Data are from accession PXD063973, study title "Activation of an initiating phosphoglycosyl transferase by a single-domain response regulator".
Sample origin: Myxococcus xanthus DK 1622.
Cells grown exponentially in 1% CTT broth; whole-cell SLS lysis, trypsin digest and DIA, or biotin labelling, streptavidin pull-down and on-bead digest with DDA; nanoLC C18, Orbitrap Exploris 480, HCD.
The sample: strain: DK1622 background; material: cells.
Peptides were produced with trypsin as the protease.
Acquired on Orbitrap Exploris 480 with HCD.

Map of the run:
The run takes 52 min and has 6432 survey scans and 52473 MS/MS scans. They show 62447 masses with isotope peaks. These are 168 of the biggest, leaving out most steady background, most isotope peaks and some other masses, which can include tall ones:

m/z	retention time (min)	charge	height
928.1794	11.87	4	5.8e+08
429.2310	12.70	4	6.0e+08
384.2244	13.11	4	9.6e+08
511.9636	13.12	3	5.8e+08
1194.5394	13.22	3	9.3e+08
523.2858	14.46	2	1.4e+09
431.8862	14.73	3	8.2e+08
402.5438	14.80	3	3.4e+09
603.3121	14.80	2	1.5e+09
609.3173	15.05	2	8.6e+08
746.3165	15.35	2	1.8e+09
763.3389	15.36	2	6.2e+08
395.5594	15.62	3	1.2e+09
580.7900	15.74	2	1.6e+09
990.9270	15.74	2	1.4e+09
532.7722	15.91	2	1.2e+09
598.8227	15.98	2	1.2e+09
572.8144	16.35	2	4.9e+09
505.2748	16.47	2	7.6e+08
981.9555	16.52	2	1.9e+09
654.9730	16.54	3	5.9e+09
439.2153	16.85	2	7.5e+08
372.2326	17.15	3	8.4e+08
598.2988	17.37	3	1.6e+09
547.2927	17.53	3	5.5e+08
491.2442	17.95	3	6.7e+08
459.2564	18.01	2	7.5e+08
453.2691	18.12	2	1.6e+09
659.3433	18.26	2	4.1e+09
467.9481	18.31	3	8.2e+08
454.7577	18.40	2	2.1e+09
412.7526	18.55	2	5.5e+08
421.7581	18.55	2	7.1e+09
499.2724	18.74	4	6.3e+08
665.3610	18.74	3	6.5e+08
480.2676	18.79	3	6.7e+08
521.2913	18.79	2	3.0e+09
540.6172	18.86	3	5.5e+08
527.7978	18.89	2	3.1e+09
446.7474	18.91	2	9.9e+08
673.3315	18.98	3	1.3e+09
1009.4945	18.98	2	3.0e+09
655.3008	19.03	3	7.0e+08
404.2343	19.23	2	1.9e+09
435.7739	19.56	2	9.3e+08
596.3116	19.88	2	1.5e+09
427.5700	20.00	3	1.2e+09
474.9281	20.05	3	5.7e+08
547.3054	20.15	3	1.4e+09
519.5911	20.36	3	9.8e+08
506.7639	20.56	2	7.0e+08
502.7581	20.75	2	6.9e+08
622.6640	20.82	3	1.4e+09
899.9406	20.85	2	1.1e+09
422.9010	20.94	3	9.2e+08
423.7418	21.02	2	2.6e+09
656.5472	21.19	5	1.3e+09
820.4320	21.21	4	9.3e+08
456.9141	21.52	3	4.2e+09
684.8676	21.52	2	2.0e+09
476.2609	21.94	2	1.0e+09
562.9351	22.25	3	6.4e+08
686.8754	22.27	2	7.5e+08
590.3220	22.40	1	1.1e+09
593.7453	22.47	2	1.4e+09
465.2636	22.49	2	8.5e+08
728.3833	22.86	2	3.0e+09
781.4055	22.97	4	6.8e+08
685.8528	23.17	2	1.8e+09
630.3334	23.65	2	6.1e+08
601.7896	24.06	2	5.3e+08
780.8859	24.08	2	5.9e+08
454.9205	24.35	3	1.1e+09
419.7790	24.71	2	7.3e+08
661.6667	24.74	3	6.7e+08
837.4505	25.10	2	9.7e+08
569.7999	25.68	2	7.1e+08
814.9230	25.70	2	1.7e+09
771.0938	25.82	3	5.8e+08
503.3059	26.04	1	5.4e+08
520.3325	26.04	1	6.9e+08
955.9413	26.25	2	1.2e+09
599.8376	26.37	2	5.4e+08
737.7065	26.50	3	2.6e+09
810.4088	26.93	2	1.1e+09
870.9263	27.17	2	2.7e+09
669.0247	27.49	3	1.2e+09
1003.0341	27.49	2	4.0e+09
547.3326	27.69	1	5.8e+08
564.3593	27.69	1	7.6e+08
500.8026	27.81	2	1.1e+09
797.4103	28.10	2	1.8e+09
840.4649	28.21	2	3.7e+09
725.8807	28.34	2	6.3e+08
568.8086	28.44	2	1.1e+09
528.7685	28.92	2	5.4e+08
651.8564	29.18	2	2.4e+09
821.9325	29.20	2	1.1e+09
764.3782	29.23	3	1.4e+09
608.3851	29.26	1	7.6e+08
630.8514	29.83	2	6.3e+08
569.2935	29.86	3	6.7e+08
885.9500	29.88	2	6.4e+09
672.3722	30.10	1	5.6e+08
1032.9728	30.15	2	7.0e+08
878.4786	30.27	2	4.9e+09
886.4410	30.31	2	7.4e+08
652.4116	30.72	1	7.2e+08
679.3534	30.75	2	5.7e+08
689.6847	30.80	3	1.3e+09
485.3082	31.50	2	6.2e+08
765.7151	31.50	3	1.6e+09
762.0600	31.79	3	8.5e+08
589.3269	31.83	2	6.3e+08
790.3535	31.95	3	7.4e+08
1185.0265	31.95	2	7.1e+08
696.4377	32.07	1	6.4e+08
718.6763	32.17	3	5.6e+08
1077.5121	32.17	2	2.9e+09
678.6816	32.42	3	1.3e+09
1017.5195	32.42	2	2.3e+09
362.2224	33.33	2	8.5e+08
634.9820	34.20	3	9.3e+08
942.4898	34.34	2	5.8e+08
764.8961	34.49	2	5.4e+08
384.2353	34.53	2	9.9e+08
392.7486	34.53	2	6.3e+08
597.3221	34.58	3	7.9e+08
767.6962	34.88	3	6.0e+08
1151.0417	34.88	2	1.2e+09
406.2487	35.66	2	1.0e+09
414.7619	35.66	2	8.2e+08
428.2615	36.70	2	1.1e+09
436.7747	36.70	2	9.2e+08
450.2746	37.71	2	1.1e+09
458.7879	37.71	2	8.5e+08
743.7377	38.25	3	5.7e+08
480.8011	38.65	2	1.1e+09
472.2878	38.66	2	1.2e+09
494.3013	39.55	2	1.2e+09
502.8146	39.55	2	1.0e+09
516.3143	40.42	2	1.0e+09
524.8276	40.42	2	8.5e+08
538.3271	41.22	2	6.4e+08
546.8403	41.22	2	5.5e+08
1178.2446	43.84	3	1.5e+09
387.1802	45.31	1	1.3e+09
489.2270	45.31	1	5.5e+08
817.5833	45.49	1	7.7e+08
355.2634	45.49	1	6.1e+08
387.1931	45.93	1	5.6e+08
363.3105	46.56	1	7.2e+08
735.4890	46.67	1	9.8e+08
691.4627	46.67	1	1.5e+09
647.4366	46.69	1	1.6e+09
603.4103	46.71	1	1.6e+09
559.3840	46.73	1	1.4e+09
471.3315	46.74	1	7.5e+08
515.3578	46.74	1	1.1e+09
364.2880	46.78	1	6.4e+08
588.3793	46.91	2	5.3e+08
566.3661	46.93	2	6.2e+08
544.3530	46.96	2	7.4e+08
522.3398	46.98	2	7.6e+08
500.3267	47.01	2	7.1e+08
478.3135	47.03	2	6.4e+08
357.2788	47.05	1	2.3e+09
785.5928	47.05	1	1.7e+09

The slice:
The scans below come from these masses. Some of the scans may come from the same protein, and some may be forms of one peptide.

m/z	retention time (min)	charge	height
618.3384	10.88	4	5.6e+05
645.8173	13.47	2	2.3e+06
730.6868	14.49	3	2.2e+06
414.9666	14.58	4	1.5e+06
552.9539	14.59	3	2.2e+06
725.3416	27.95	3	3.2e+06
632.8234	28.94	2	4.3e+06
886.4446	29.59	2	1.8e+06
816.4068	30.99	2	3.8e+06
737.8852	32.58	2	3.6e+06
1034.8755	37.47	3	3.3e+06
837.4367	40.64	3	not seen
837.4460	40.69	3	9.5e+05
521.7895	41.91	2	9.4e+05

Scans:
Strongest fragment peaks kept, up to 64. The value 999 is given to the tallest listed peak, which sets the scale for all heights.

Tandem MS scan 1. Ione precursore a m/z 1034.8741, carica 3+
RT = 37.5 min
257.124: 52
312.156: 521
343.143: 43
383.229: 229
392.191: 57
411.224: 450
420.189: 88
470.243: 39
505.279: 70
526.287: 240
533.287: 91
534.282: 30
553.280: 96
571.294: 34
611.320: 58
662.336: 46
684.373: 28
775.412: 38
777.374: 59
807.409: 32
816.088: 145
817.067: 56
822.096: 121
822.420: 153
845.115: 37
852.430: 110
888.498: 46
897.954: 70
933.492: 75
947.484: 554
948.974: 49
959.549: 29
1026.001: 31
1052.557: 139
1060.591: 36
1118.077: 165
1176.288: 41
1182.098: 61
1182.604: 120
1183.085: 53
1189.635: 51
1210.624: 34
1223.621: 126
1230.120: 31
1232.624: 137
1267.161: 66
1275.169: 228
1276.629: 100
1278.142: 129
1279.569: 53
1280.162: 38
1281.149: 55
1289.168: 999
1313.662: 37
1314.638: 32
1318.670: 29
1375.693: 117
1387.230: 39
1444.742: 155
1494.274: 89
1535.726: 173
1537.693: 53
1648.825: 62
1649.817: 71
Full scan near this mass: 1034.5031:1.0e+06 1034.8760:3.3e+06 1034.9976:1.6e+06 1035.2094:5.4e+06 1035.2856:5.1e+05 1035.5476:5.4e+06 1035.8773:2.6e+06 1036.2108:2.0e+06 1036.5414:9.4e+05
Annotated peaks:
ion	m/z
y5	526.287
b16++	777.374
b18++ +LQ	897.954
b19++ +V	947.484
b21++ +PL	1052.557
b22++ +M	1118.077
b23++ +Q	1182.098
b24++ +T	1232.624
b25++ +I	1289.168
b27++ +PV	1387.230
b28++ +D	1444.742
b29++ +V	1494.274
y3-H2O	312.156
y4-H2O	411.224
b16-H2O	1535.726
b17-H2O	1648.825
b17-NH3	1649.817
b24-H2O++	1223.621
b25-H2O++	1280.162
int PLMQ	470.243
int PLMQT	571.294
int PLMQTI	684.373
b23++ M+1	1182.604
Possible identities:
* SGGAEGGRPALMRPTDLQVPLMQTIPVDVP, fairly confident
From: Uncharacterized protein (MXAN_7271, Q1CW39)
Probably mixed in: GAGAYIC[+57.0215]GEETALLESLEGK (2+, m/z 1034.49): b4 257.124, b5 420.189, y6 662.336, y8 888.498, y10 1060.591, y11 1189.635, y12 1318.670, y13 1375.693

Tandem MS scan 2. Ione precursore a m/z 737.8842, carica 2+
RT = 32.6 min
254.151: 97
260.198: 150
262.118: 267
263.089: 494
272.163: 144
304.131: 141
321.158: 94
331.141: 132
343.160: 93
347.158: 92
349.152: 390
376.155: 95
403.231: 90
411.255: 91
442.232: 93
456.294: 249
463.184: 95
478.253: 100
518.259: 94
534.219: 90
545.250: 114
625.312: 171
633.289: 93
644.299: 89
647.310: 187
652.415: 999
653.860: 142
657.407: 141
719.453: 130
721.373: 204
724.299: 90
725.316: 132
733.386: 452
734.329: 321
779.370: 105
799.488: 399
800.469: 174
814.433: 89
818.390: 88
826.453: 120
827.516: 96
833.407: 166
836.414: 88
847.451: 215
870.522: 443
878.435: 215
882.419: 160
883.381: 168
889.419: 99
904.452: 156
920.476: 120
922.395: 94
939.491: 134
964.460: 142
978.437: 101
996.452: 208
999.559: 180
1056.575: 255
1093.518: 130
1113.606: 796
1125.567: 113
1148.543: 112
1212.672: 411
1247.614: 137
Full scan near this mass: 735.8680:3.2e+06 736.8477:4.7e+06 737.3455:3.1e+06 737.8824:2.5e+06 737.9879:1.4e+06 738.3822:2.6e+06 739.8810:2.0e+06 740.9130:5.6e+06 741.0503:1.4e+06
Annotated peaks:
ion	m/z
y4	456.294
y6 +PV	652.415
y7 +F	799.488
y8 +A	870.522
y9 +E	999.559
y10 +G	1056.575
y11 +G	1113.606
y12 +V	1212.672
b2 +MM	263.089
int VGGE	343.160
Possible identities:
* MMVGGEAFPVPLAR, confident
From: Non-ribosomal peptide synthetase (MXAN_2796, Q1D8L0)

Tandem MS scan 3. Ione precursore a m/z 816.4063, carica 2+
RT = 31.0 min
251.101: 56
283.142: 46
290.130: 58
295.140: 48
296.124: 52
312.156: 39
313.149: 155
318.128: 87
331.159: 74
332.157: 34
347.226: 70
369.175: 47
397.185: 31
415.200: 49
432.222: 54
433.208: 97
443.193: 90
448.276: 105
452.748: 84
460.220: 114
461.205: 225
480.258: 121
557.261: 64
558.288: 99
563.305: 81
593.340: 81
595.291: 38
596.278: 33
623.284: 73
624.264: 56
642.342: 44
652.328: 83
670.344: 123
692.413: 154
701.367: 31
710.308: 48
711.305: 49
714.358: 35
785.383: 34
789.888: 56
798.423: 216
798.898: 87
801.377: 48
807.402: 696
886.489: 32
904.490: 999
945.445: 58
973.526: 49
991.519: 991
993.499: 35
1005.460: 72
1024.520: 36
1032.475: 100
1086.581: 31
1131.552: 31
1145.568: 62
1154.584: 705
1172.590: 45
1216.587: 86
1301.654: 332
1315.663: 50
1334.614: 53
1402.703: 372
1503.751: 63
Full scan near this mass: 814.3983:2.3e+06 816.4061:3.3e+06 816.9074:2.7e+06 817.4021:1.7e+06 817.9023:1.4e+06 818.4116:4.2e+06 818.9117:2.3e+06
Annotated peaks:
ion	m/z
y4	480.258
y5 +I	593.340
y6 +V	692.413
y8 +PD	904.490
y8++	452.748
y9 +S	991.519
y10 +Y	1154.584
y11 +F	1301.654
y12 +T	1402.703
y13 +T	1503.751
b3 +QTT	331.159
b3-H2O	313.149
b4-H2O	460.220
b4-NH3	461.205
b5-H2O	623.284
b5-NH3	624.264
b6-NH3	711.305
precursor-H2O++	807.402
int YS	251.101
int PDV	312.156
Possible identities:
* QTTFYSPDVISFAR, confident
From: Dipeptidase (MXAN_6589, Q1CY13)

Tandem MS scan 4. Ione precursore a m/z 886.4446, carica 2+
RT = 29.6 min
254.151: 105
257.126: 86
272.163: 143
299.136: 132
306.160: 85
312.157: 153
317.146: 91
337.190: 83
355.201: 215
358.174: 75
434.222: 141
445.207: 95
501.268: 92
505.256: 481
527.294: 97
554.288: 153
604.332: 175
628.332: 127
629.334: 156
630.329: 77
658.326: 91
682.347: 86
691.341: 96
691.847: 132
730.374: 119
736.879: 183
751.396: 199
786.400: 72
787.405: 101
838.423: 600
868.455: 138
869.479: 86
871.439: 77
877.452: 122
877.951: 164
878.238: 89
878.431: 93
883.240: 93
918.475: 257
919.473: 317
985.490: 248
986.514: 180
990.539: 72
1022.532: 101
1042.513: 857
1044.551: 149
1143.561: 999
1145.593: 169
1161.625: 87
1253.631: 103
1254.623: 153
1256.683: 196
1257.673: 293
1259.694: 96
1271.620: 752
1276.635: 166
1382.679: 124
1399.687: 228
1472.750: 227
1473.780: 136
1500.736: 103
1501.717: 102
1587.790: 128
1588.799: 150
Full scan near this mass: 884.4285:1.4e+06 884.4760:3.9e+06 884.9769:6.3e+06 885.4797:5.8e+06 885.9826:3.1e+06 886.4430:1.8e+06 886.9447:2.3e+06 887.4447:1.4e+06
Annotated peaks:
ion	m/z
y2 +MR	306.160
y3 +Q	434.222
y4 +A	505.256
y5 +V	604.332
y6 +F	751.396
y7 +S	838.423
y8 +F	985.490
y9 +G	1042.513
y10 +T	1143.561
y11 +Q	1271.620
y12 +Q	1399.687
y13 +T	1500.736
y14 +S	1587.790
b3 +AIS	272.163
b5 +TQ	501.268
b6 +Q	629.334
b7 +T	730.374
b8 +G	787.405
y11-H2O	1253.631
y12-NH3	1382.679
y12-H2O++	691.341
b3-H2O	254.151
b4-H2O	355.201
precursor-H2O++	877.452
int QQ	257.126
int STQ-H2O	299.136
int STQ	317.146
int TQQ	358.174
int STQQ	445.207
y12-H2O++ M+1	691.847
precursor-H2O++ M+1	877.951
y11-H2O M+1	1254.623
y14 M+1	1588.799
Possible identities:
* AISTQQTGFSFVAQMR, confident
From: Dipeptidase (MXAN_6589, Q1CY13)

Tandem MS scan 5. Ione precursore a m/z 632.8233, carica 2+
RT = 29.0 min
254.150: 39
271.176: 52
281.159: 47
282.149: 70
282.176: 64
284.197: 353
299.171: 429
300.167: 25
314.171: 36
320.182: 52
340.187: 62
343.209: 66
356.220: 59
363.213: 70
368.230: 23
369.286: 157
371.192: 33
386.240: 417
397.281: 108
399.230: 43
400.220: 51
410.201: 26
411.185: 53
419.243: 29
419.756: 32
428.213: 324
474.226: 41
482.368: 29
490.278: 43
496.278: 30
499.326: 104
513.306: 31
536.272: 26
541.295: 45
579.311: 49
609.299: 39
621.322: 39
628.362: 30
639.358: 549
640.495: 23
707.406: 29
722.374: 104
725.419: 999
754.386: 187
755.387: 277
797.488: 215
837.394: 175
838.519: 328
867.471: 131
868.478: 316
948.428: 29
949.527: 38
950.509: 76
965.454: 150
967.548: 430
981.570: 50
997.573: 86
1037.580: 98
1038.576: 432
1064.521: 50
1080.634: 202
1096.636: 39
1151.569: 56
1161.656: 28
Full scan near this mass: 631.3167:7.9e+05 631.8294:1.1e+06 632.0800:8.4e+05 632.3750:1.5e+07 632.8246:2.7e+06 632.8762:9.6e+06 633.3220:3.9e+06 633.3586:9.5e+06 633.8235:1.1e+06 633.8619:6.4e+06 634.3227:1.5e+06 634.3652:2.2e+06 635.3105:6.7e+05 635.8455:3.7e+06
Annotated peaks:
ion	m/z
y3 +LMR	419.243
y4 +A	490.278
y5 +M	621.322
y6 +T	722.374
y7 +D	837.394
y8 +Q	965.454
y9 +V	1064.521
y10 +S	1151.569
y7-H2O++	410.201
y8-NH3	948.428
y8-H2O++	474.226
Possible identities:
* LSVQDTMALMR, fairly confident
From: Dipeptidase (MXAN_6589, Q1CY13)
Probably mixed in: LLGLIDPQAPAR (2+, m/z 632.38): b3 284.197, y3 343.209, b4 397.281, y6 639.358, y7 754.386, y8 867.471

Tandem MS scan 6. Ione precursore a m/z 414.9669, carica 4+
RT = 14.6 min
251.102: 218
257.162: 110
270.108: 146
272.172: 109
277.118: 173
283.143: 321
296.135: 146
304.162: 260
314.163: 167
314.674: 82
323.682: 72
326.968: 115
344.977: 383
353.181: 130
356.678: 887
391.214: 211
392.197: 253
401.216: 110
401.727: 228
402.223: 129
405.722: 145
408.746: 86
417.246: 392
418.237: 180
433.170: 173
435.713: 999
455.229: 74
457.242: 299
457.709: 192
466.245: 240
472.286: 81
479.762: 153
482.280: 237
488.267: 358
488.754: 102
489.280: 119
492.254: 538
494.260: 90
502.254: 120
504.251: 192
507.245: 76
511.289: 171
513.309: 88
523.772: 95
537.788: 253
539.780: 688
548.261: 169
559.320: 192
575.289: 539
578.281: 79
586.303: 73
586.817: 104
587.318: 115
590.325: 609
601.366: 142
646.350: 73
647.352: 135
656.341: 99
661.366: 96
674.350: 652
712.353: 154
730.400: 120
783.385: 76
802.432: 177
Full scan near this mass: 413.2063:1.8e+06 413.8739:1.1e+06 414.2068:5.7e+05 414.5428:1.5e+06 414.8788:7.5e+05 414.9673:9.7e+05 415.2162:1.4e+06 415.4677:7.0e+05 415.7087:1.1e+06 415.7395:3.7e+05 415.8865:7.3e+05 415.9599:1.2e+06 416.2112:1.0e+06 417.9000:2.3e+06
Annotated peaks:
ion	m/z
y4	504.251
y5 +A	575.289
y6 +H	712.353
y6++	356.678
y7 +A	783.385
y7++	392.197
y8++ +S	435.713
y9++ +L	492.254
b5	511.289
b6 +Y	674.350
b5-NH3	494.260
b6-H2O	656.341
int PDG	270.108
int SAH	296.135
int PDGY	433.170
Possible identities:
* KLPDGYLSAHANQSR, confident
From: Dipeptidase (MXAN_6589, Q1CY13)

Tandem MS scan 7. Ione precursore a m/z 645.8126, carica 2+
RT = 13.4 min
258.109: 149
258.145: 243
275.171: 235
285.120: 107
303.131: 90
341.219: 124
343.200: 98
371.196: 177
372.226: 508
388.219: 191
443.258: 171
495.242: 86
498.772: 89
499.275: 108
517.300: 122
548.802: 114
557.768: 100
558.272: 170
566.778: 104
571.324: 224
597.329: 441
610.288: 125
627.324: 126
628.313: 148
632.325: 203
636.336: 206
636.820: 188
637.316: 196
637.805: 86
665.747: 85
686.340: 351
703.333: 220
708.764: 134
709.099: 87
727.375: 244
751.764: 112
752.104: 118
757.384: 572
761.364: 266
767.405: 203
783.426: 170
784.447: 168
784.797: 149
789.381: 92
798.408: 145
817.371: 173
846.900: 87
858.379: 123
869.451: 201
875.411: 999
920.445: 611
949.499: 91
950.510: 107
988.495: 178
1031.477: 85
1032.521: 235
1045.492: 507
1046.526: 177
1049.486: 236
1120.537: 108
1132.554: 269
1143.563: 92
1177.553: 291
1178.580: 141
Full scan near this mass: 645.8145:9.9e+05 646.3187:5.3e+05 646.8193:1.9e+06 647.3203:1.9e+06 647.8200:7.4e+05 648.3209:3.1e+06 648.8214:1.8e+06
Annotated peaks:
ion	m/z
y2 +QK	275.171
y3 +P	372.226
y4 +A	443.258
y6 +GA	571.324
y7 +D	686.340
y8 +A	757.384
y9 +Y	920.445
y10 +E	1049.486
y11 +A	1120.537
y12 +G	1177.553
b4	371.196
y2-NH3	258.145
y10-H2O	1031.477
a4	343.200
precursor-H2O++	636.820
precursor-NH3++	637.316
int GAE	258.109
Possible identities:
* LGAEYADGAAPQK, fairly confident
From: Dipeptidase (MXAN_6589, Q1CY13)

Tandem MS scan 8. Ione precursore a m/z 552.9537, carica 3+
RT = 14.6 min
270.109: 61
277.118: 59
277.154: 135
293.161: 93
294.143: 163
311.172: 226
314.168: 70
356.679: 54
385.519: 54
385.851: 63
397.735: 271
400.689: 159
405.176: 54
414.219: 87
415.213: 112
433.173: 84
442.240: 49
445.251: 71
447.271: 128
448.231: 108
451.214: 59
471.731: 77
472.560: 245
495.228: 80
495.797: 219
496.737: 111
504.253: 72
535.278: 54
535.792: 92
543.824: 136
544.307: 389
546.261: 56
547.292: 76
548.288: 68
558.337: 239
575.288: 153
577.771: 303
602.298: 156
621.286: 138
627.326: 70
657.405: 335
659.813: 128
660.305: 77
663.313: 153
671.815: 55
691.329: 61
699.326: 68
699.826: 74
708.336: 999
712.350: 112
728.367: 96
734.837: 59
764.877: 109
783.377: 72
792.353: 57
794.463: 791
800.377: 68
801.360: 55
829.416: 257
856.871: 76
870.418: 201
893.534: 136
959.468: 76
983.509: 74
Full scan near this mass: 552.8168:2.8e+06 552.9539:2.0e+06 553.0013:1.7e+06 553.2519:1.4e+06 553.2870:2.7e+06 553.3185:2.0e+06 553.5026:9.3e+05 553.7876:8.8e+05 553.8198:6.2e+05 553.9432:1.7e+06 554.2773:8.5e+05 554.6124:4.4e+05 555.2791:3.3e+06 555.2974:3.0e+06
The same neutral mass as scan 6, in a different charge state and at about the same time. Recurring here: scan 6's y4, y5, y6, y6++ and y7.
Annotated peaks:
ion	m/z
y4	504.253
y5 +A	575.288
y6 +H	712.350
y6++	356.679
y7 +A	783.377
y8 +S	870.418
y9 +L	983.509
y11++ +GY	602.298
y12++ +D	659.813
y13++ +P	708.336
y13+++	472.560
y14++ +L	764.877
y13-H2O++	699.326
y13-NH3++	699.826
int PDG	270.109
int PDGY	433.173
Possible identities:
* KLPDGYLSAHANQSR, confident
From: Dipeptidase (MXAN_6589, Q1CY13)
Probably mixed in: NPVHVLQAAR (2+, m/z 552.82): b3 311.172, y4 445.251, b4 448.231, y5 558.337, y6 657.405, y7 794.463, y8 893.534

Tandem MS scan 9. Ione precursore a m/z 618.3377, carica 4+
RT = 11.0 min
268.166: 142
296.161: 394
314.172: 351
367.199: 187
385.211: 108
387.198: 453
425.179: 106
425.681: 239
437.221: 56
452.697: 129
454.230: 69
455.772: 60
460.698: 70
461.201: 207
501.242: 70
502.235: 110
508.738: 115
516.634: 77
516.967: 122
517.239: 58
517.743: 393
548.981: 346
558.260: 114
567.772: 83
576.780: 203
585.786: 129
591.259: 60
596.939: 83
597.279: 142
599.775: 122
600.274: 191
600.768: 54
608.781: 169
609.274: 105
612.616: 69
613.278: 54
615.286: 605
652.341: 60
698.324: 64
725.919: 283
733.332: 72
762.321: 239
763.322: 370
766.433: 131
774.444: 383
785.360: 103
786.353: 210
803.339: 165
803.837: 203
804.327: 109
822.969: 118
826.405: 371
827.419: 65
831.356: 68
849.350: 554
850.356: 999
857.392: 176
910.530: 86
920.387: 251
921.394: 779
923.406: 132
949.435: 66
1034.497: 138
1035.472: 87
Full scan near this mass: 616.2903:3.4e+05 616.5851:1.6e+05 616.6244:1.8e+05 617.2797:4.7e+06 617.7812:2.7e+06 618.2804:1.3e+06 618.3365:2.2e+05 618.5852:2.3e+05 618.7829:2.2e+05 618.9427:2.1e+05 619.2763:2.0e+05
Annotated peaks:
ion	m/z
y9	910.530
y9++	455.772
y14++	725.919
y15++ +P	774.444
y15+++	516.634
y16++ +P	822.969
y16+++	548.981
b9	826.405
b5-H2O	425.179
y15+++ M+1	516.967
Possible identities:
* SSGPNKPSAPPPVESKPASKPSPVK, tentative
From: Uncharacterized protein (MXAN_7271, Q1CW39), if the peptide is right
Probably mixed in: EALASM[+15.9949]GGNPDR (2+, m/z 617.28): b3 314.172, b4 385.211, y3 387.198, y4 501.242, y5 558.260, y6 615.286, y7 762.321, y8 849.350, y9 920.387

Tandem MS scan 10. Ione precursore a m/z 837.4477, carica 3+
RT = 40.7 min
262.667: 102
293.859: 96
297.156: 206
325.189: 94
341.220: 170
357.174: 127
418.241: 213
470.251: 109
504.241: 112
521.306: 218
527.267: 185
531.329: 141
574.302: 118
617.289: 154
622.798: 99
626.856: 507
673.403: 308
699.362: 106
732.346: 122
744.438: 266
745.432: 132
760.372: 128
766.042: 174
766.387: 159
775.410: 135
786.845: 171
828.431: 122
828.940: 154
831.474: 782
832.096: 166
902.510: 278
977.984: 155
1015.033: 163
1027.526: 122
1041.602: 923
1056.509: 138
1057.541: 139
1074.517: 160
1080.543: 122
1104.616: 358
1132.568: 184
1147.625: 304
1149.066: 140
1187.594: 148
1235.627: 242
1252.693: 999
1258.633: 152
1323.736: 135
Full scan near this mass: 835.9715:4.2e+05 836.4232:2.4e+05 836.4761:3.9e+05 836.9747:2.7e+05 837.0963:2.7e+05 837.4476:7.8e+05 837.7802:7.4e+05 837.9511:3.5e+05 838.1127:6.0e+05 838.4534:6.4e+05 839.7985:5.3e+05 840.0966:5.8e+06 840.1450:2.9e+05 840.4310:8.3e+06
Annotated peaks:
ion	m/z
y4	418.241
y5 +L	531.329
y7 +AA	673.403
y8 +A	744.438
y9 +S	831.474
y11 +PL	1041.602
y11++	521.306
y13 +PN	1252.693
y13++	626.856
y14 +A	1323.736
b11	1074.517
b12 +L	1187.594
b13 +A	1258.633
b4-H2O	297.156
b11-H2O	1056.509
int NPL	325.189
Possible identities:
* AATALGAATC[+57.0215]WLAPNPLSAAALSVGR, fairly confident
From: Fatty acid desaturase family protein (MXAN_3390, Q1D6Y6)

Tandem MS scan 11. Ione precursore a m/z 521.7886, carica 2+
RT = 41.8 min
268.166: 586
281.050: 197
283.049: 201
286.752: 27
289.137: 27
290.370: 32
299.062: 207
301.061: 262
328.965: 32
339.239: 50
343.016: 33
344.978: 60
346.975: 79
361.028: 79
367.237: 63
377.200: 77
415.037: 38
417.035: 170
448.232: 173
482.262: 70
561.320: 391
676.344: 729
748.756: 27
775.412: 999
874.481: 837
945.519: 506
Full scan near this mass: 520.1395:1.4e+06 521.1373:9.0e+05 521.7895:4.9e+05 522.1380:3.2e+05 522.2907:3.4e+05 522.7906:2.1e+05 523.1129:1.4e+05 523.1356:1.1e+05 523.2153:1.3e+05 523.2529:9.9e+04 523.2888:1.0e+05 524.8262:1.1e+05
Annotated peaks: no ion series assigned
Possible identities: unidentified

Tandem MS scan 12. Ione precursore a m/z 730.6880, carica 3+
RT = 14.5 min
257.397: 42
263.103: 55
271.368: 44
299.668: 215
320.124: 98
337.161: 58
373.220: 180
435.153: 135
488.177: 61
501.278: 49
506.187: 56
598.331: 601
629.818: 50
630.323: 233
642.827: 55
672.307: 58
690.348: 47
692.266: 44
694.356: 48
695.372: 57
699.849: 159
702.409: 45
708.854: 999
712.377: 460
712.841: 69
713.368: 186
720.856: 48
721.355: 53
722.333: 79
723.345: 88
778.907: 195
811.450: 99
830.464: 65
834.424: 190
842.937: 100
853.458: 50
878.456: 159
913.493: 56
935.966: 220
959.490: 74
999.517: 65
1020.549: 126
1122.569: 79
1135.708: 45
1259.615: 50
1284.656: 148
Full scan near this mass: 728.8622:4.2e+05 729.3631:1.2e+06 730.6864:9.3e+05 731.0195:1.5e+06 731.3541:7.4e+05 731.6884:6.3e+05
Annotated peaks:
ion	m/z
y3 +PTR	373.220
y4 +Q	501.278
y5 +P	598.331
y5++	299.668
y6 +N	712.377
y7 +V	811.450
y9 +ST	999.517
y12 +PST	1284.656
y12++	642.827
y15++ +GSK	778.907
y16++ +Q	842.937
y17++ +A	878.456
y18++ +D	935.966
b3 +DGF	320.124
b4 +D	435.153
b5 +A	506.187
y6-H2O	694.356
y16-NH3++	834.424
b5-H2O	488.177
int FD	263.103
Possible identities:
* DGFDAQGSKPSTSTVNPQPTR, confident
From: Uncharacterized protein (MXAN_7271, Q1CW39)

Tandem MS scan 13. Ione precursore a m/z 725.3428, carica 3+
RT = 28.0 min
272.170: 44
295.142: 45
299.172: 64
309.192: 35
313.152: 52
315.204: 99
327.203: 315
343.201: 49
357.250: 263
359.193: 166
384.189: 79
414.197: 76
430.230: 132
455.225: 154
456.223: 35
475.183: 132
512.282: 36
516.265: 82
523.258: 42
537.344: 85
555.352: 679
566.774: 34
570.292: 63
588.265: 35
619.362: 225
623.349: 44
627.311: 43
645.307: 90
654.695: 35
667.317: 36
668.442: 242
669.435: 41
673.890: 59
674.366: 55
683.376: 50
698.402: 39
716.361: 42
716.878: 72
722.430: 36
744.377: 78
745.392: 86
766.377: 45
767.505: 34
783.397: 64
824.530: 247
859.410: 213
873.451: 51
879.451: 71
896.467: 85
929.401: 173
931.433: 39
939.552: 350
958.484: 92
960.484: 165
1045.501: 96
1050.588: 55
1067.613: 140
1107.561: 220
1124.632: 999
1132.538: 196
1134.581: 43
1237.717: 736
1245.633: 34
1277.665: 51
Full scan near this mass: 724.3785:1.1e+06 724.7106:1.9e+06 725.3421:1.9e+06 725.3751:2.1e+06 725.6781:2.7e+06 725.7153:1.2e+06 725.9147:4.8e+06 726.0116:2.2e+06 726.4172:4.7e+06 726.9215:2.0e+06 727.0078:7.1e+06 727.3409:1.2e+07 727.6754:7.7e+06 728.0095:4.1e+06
Annotated peaks:
ion	m/z
y4	516.265
y5 +E	645.307
y6 +V	744.377
y7 +D	859.410
y8 +V	958.484
y9 +S	1045.501
y9++	523.258
y10 +S	1132.538
y10++	566.774
y11 +I	1245.633
y17++	931.433
b3 +PSQ	313.152
b4 +A	384.189
b5 +A	455.225
b7 +PD	667.317
b9 +FD	929.401
y5-H2O	627.311
b3-H2O	295.142
Possible identities:
* PSQAAPDFDISSVDVEGFHR, confident
From: Fatty acid desaturase family protein (MXAN_3390, Q1D6Y6)
Probably mixed in: NVLGQDGVIPTPIK (2+, m/z 725.92): b3 327.203, y3 357.250, b5 512.282, y5 555.352, y7 767.505, b8 783.397, y8 824.530, y9 939.552, y10 1067.613, y11 1124.632, y12 1237.717

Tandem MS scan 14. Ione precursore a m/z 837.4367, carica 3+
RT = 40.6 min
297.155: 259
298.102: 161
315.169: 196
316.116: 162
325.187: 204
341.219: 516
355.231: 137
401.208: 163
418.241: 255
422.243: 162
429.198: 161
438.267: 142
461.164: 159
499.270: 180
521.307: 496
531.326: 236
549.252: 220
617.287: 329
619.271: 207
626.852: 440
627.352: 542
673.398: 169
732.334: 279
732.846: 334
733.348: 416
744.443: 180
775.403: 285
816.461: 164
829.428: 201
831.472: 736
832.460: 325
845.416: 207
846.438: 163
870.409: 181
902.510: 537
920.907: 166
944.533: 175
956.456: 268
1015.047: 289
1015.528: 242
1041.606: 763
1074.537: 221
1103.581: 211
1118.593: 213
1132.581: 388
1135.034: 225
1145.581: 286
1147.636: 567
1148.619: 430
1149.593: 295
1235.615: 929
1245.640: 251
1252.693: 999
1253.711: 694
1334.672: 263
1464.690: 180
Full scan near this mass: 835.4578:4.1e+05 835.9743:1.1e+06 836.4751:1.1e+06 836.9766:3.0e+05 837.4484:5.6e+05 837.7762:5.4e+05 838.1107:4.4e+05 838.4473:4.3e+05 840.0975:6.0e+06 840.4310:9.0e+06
The same precursor as scan 10 and at about the same time. Shared peaks include scan 10's y5, y7, y8, y9, y11, y11++, y13 and y13++.
Annotated peaks:
ion	m/z
y4	418.241
y5 +L	531.326
y7 +AA	673.398
y8 +A	744.443
y9 +S	831.472
y11 +PL	1041.606
y11++	521.307
y13 +PN	1252.693
y13++	626.852
b4	315.169
b8	627.352
y4-NH3	401.208
b4-H2O	297.155
b10-H2O	870.409
int NPL	325.187
int PNPL	422.243
Possible identities:
* AATALGAATC[+57.0215]WLAPNPLSAAALSVGR, fairly confident
From: Fatty acid desaturase family protein (MXAN_3390, Q1D6Y6)

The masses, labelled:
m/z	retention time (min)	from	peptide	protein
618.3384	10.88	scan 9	SSGPNKPSAPPPVESKPASKPSPVK (uncertain)	Uncharacterized protein (Q1CW39), if the peptide is right
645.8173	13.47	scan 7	LGAEYADGAAPQK	Dipeptidase (Q1CY13)
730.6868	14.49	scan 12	DGFDAQGSKPSTSTVNPQPTR	Uncharacterized protein (Q1CW39)
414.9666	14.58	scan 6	KLPDGYLSAHANQSR	Dipeptidase (Q1CY13)
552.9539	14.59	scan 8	KLPDGYLSAHANQSR	Dipeptidase (Q1CY13)
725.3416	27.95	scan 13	PSQAAPDFDISSVDVEGFHR	Fatty acid desaturase family protein (Q1D6Y6)
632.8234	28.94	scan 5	LSVQDTMALMR	Dipeptidase (Q1CY13)
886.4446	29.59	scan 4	AISTQQTGFSFVAQMR	Dipeptidase (Q1CY13)
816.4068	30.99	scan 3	QTTFYSPDVISFAR	Dipeptidase (Q1CY13)
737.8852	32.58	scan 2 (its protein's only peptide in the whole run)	MMVGGEAFPVPLAR	Non-ribosomal peptide synthetase (Q1D8L0) (rests on one peptide)
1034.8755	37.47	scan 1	SGGAEGGRPALMRPTDLQVPLMQTIPVDVP	Uncharacterized protein (Q1CW39)
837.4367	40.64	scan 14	AATALGAATC[+57.0215]WLAPNPLSAAALSVGR	Fatty acid desaturase family protein (Q1D6Y6)
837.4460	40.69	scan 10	AATALGAATC[+57.0215]WLAPNPLSAAALSVGR	Fatty acid desaturase family protein (Q1D6Y6)
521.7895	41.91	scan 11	not assigned	-

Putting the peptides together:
- Scans 1 and 12: 2 peptides of Uncharacterized protein (MXAN_7271, Q1CW39). These scans cover residues 42-62 and 271-300 of its 300 residues. Scan 9 may belong here too.
- Scans 3, 4, 5, 6, 7 and 8: 5 peptides of Dipeptidase (MXAN_6589, Q1CY13). These scans cover residues 190-204, 214-227, 273-285, 297-307 and 349-364 of its 567 residues.
- Scans 10, 13 and 14: 2 peptides of Fatty acid desaturase family protein (MXAN_3390, Q1D6Y6). These scans cover residues 2-21 and 51-76 of its 383 residues.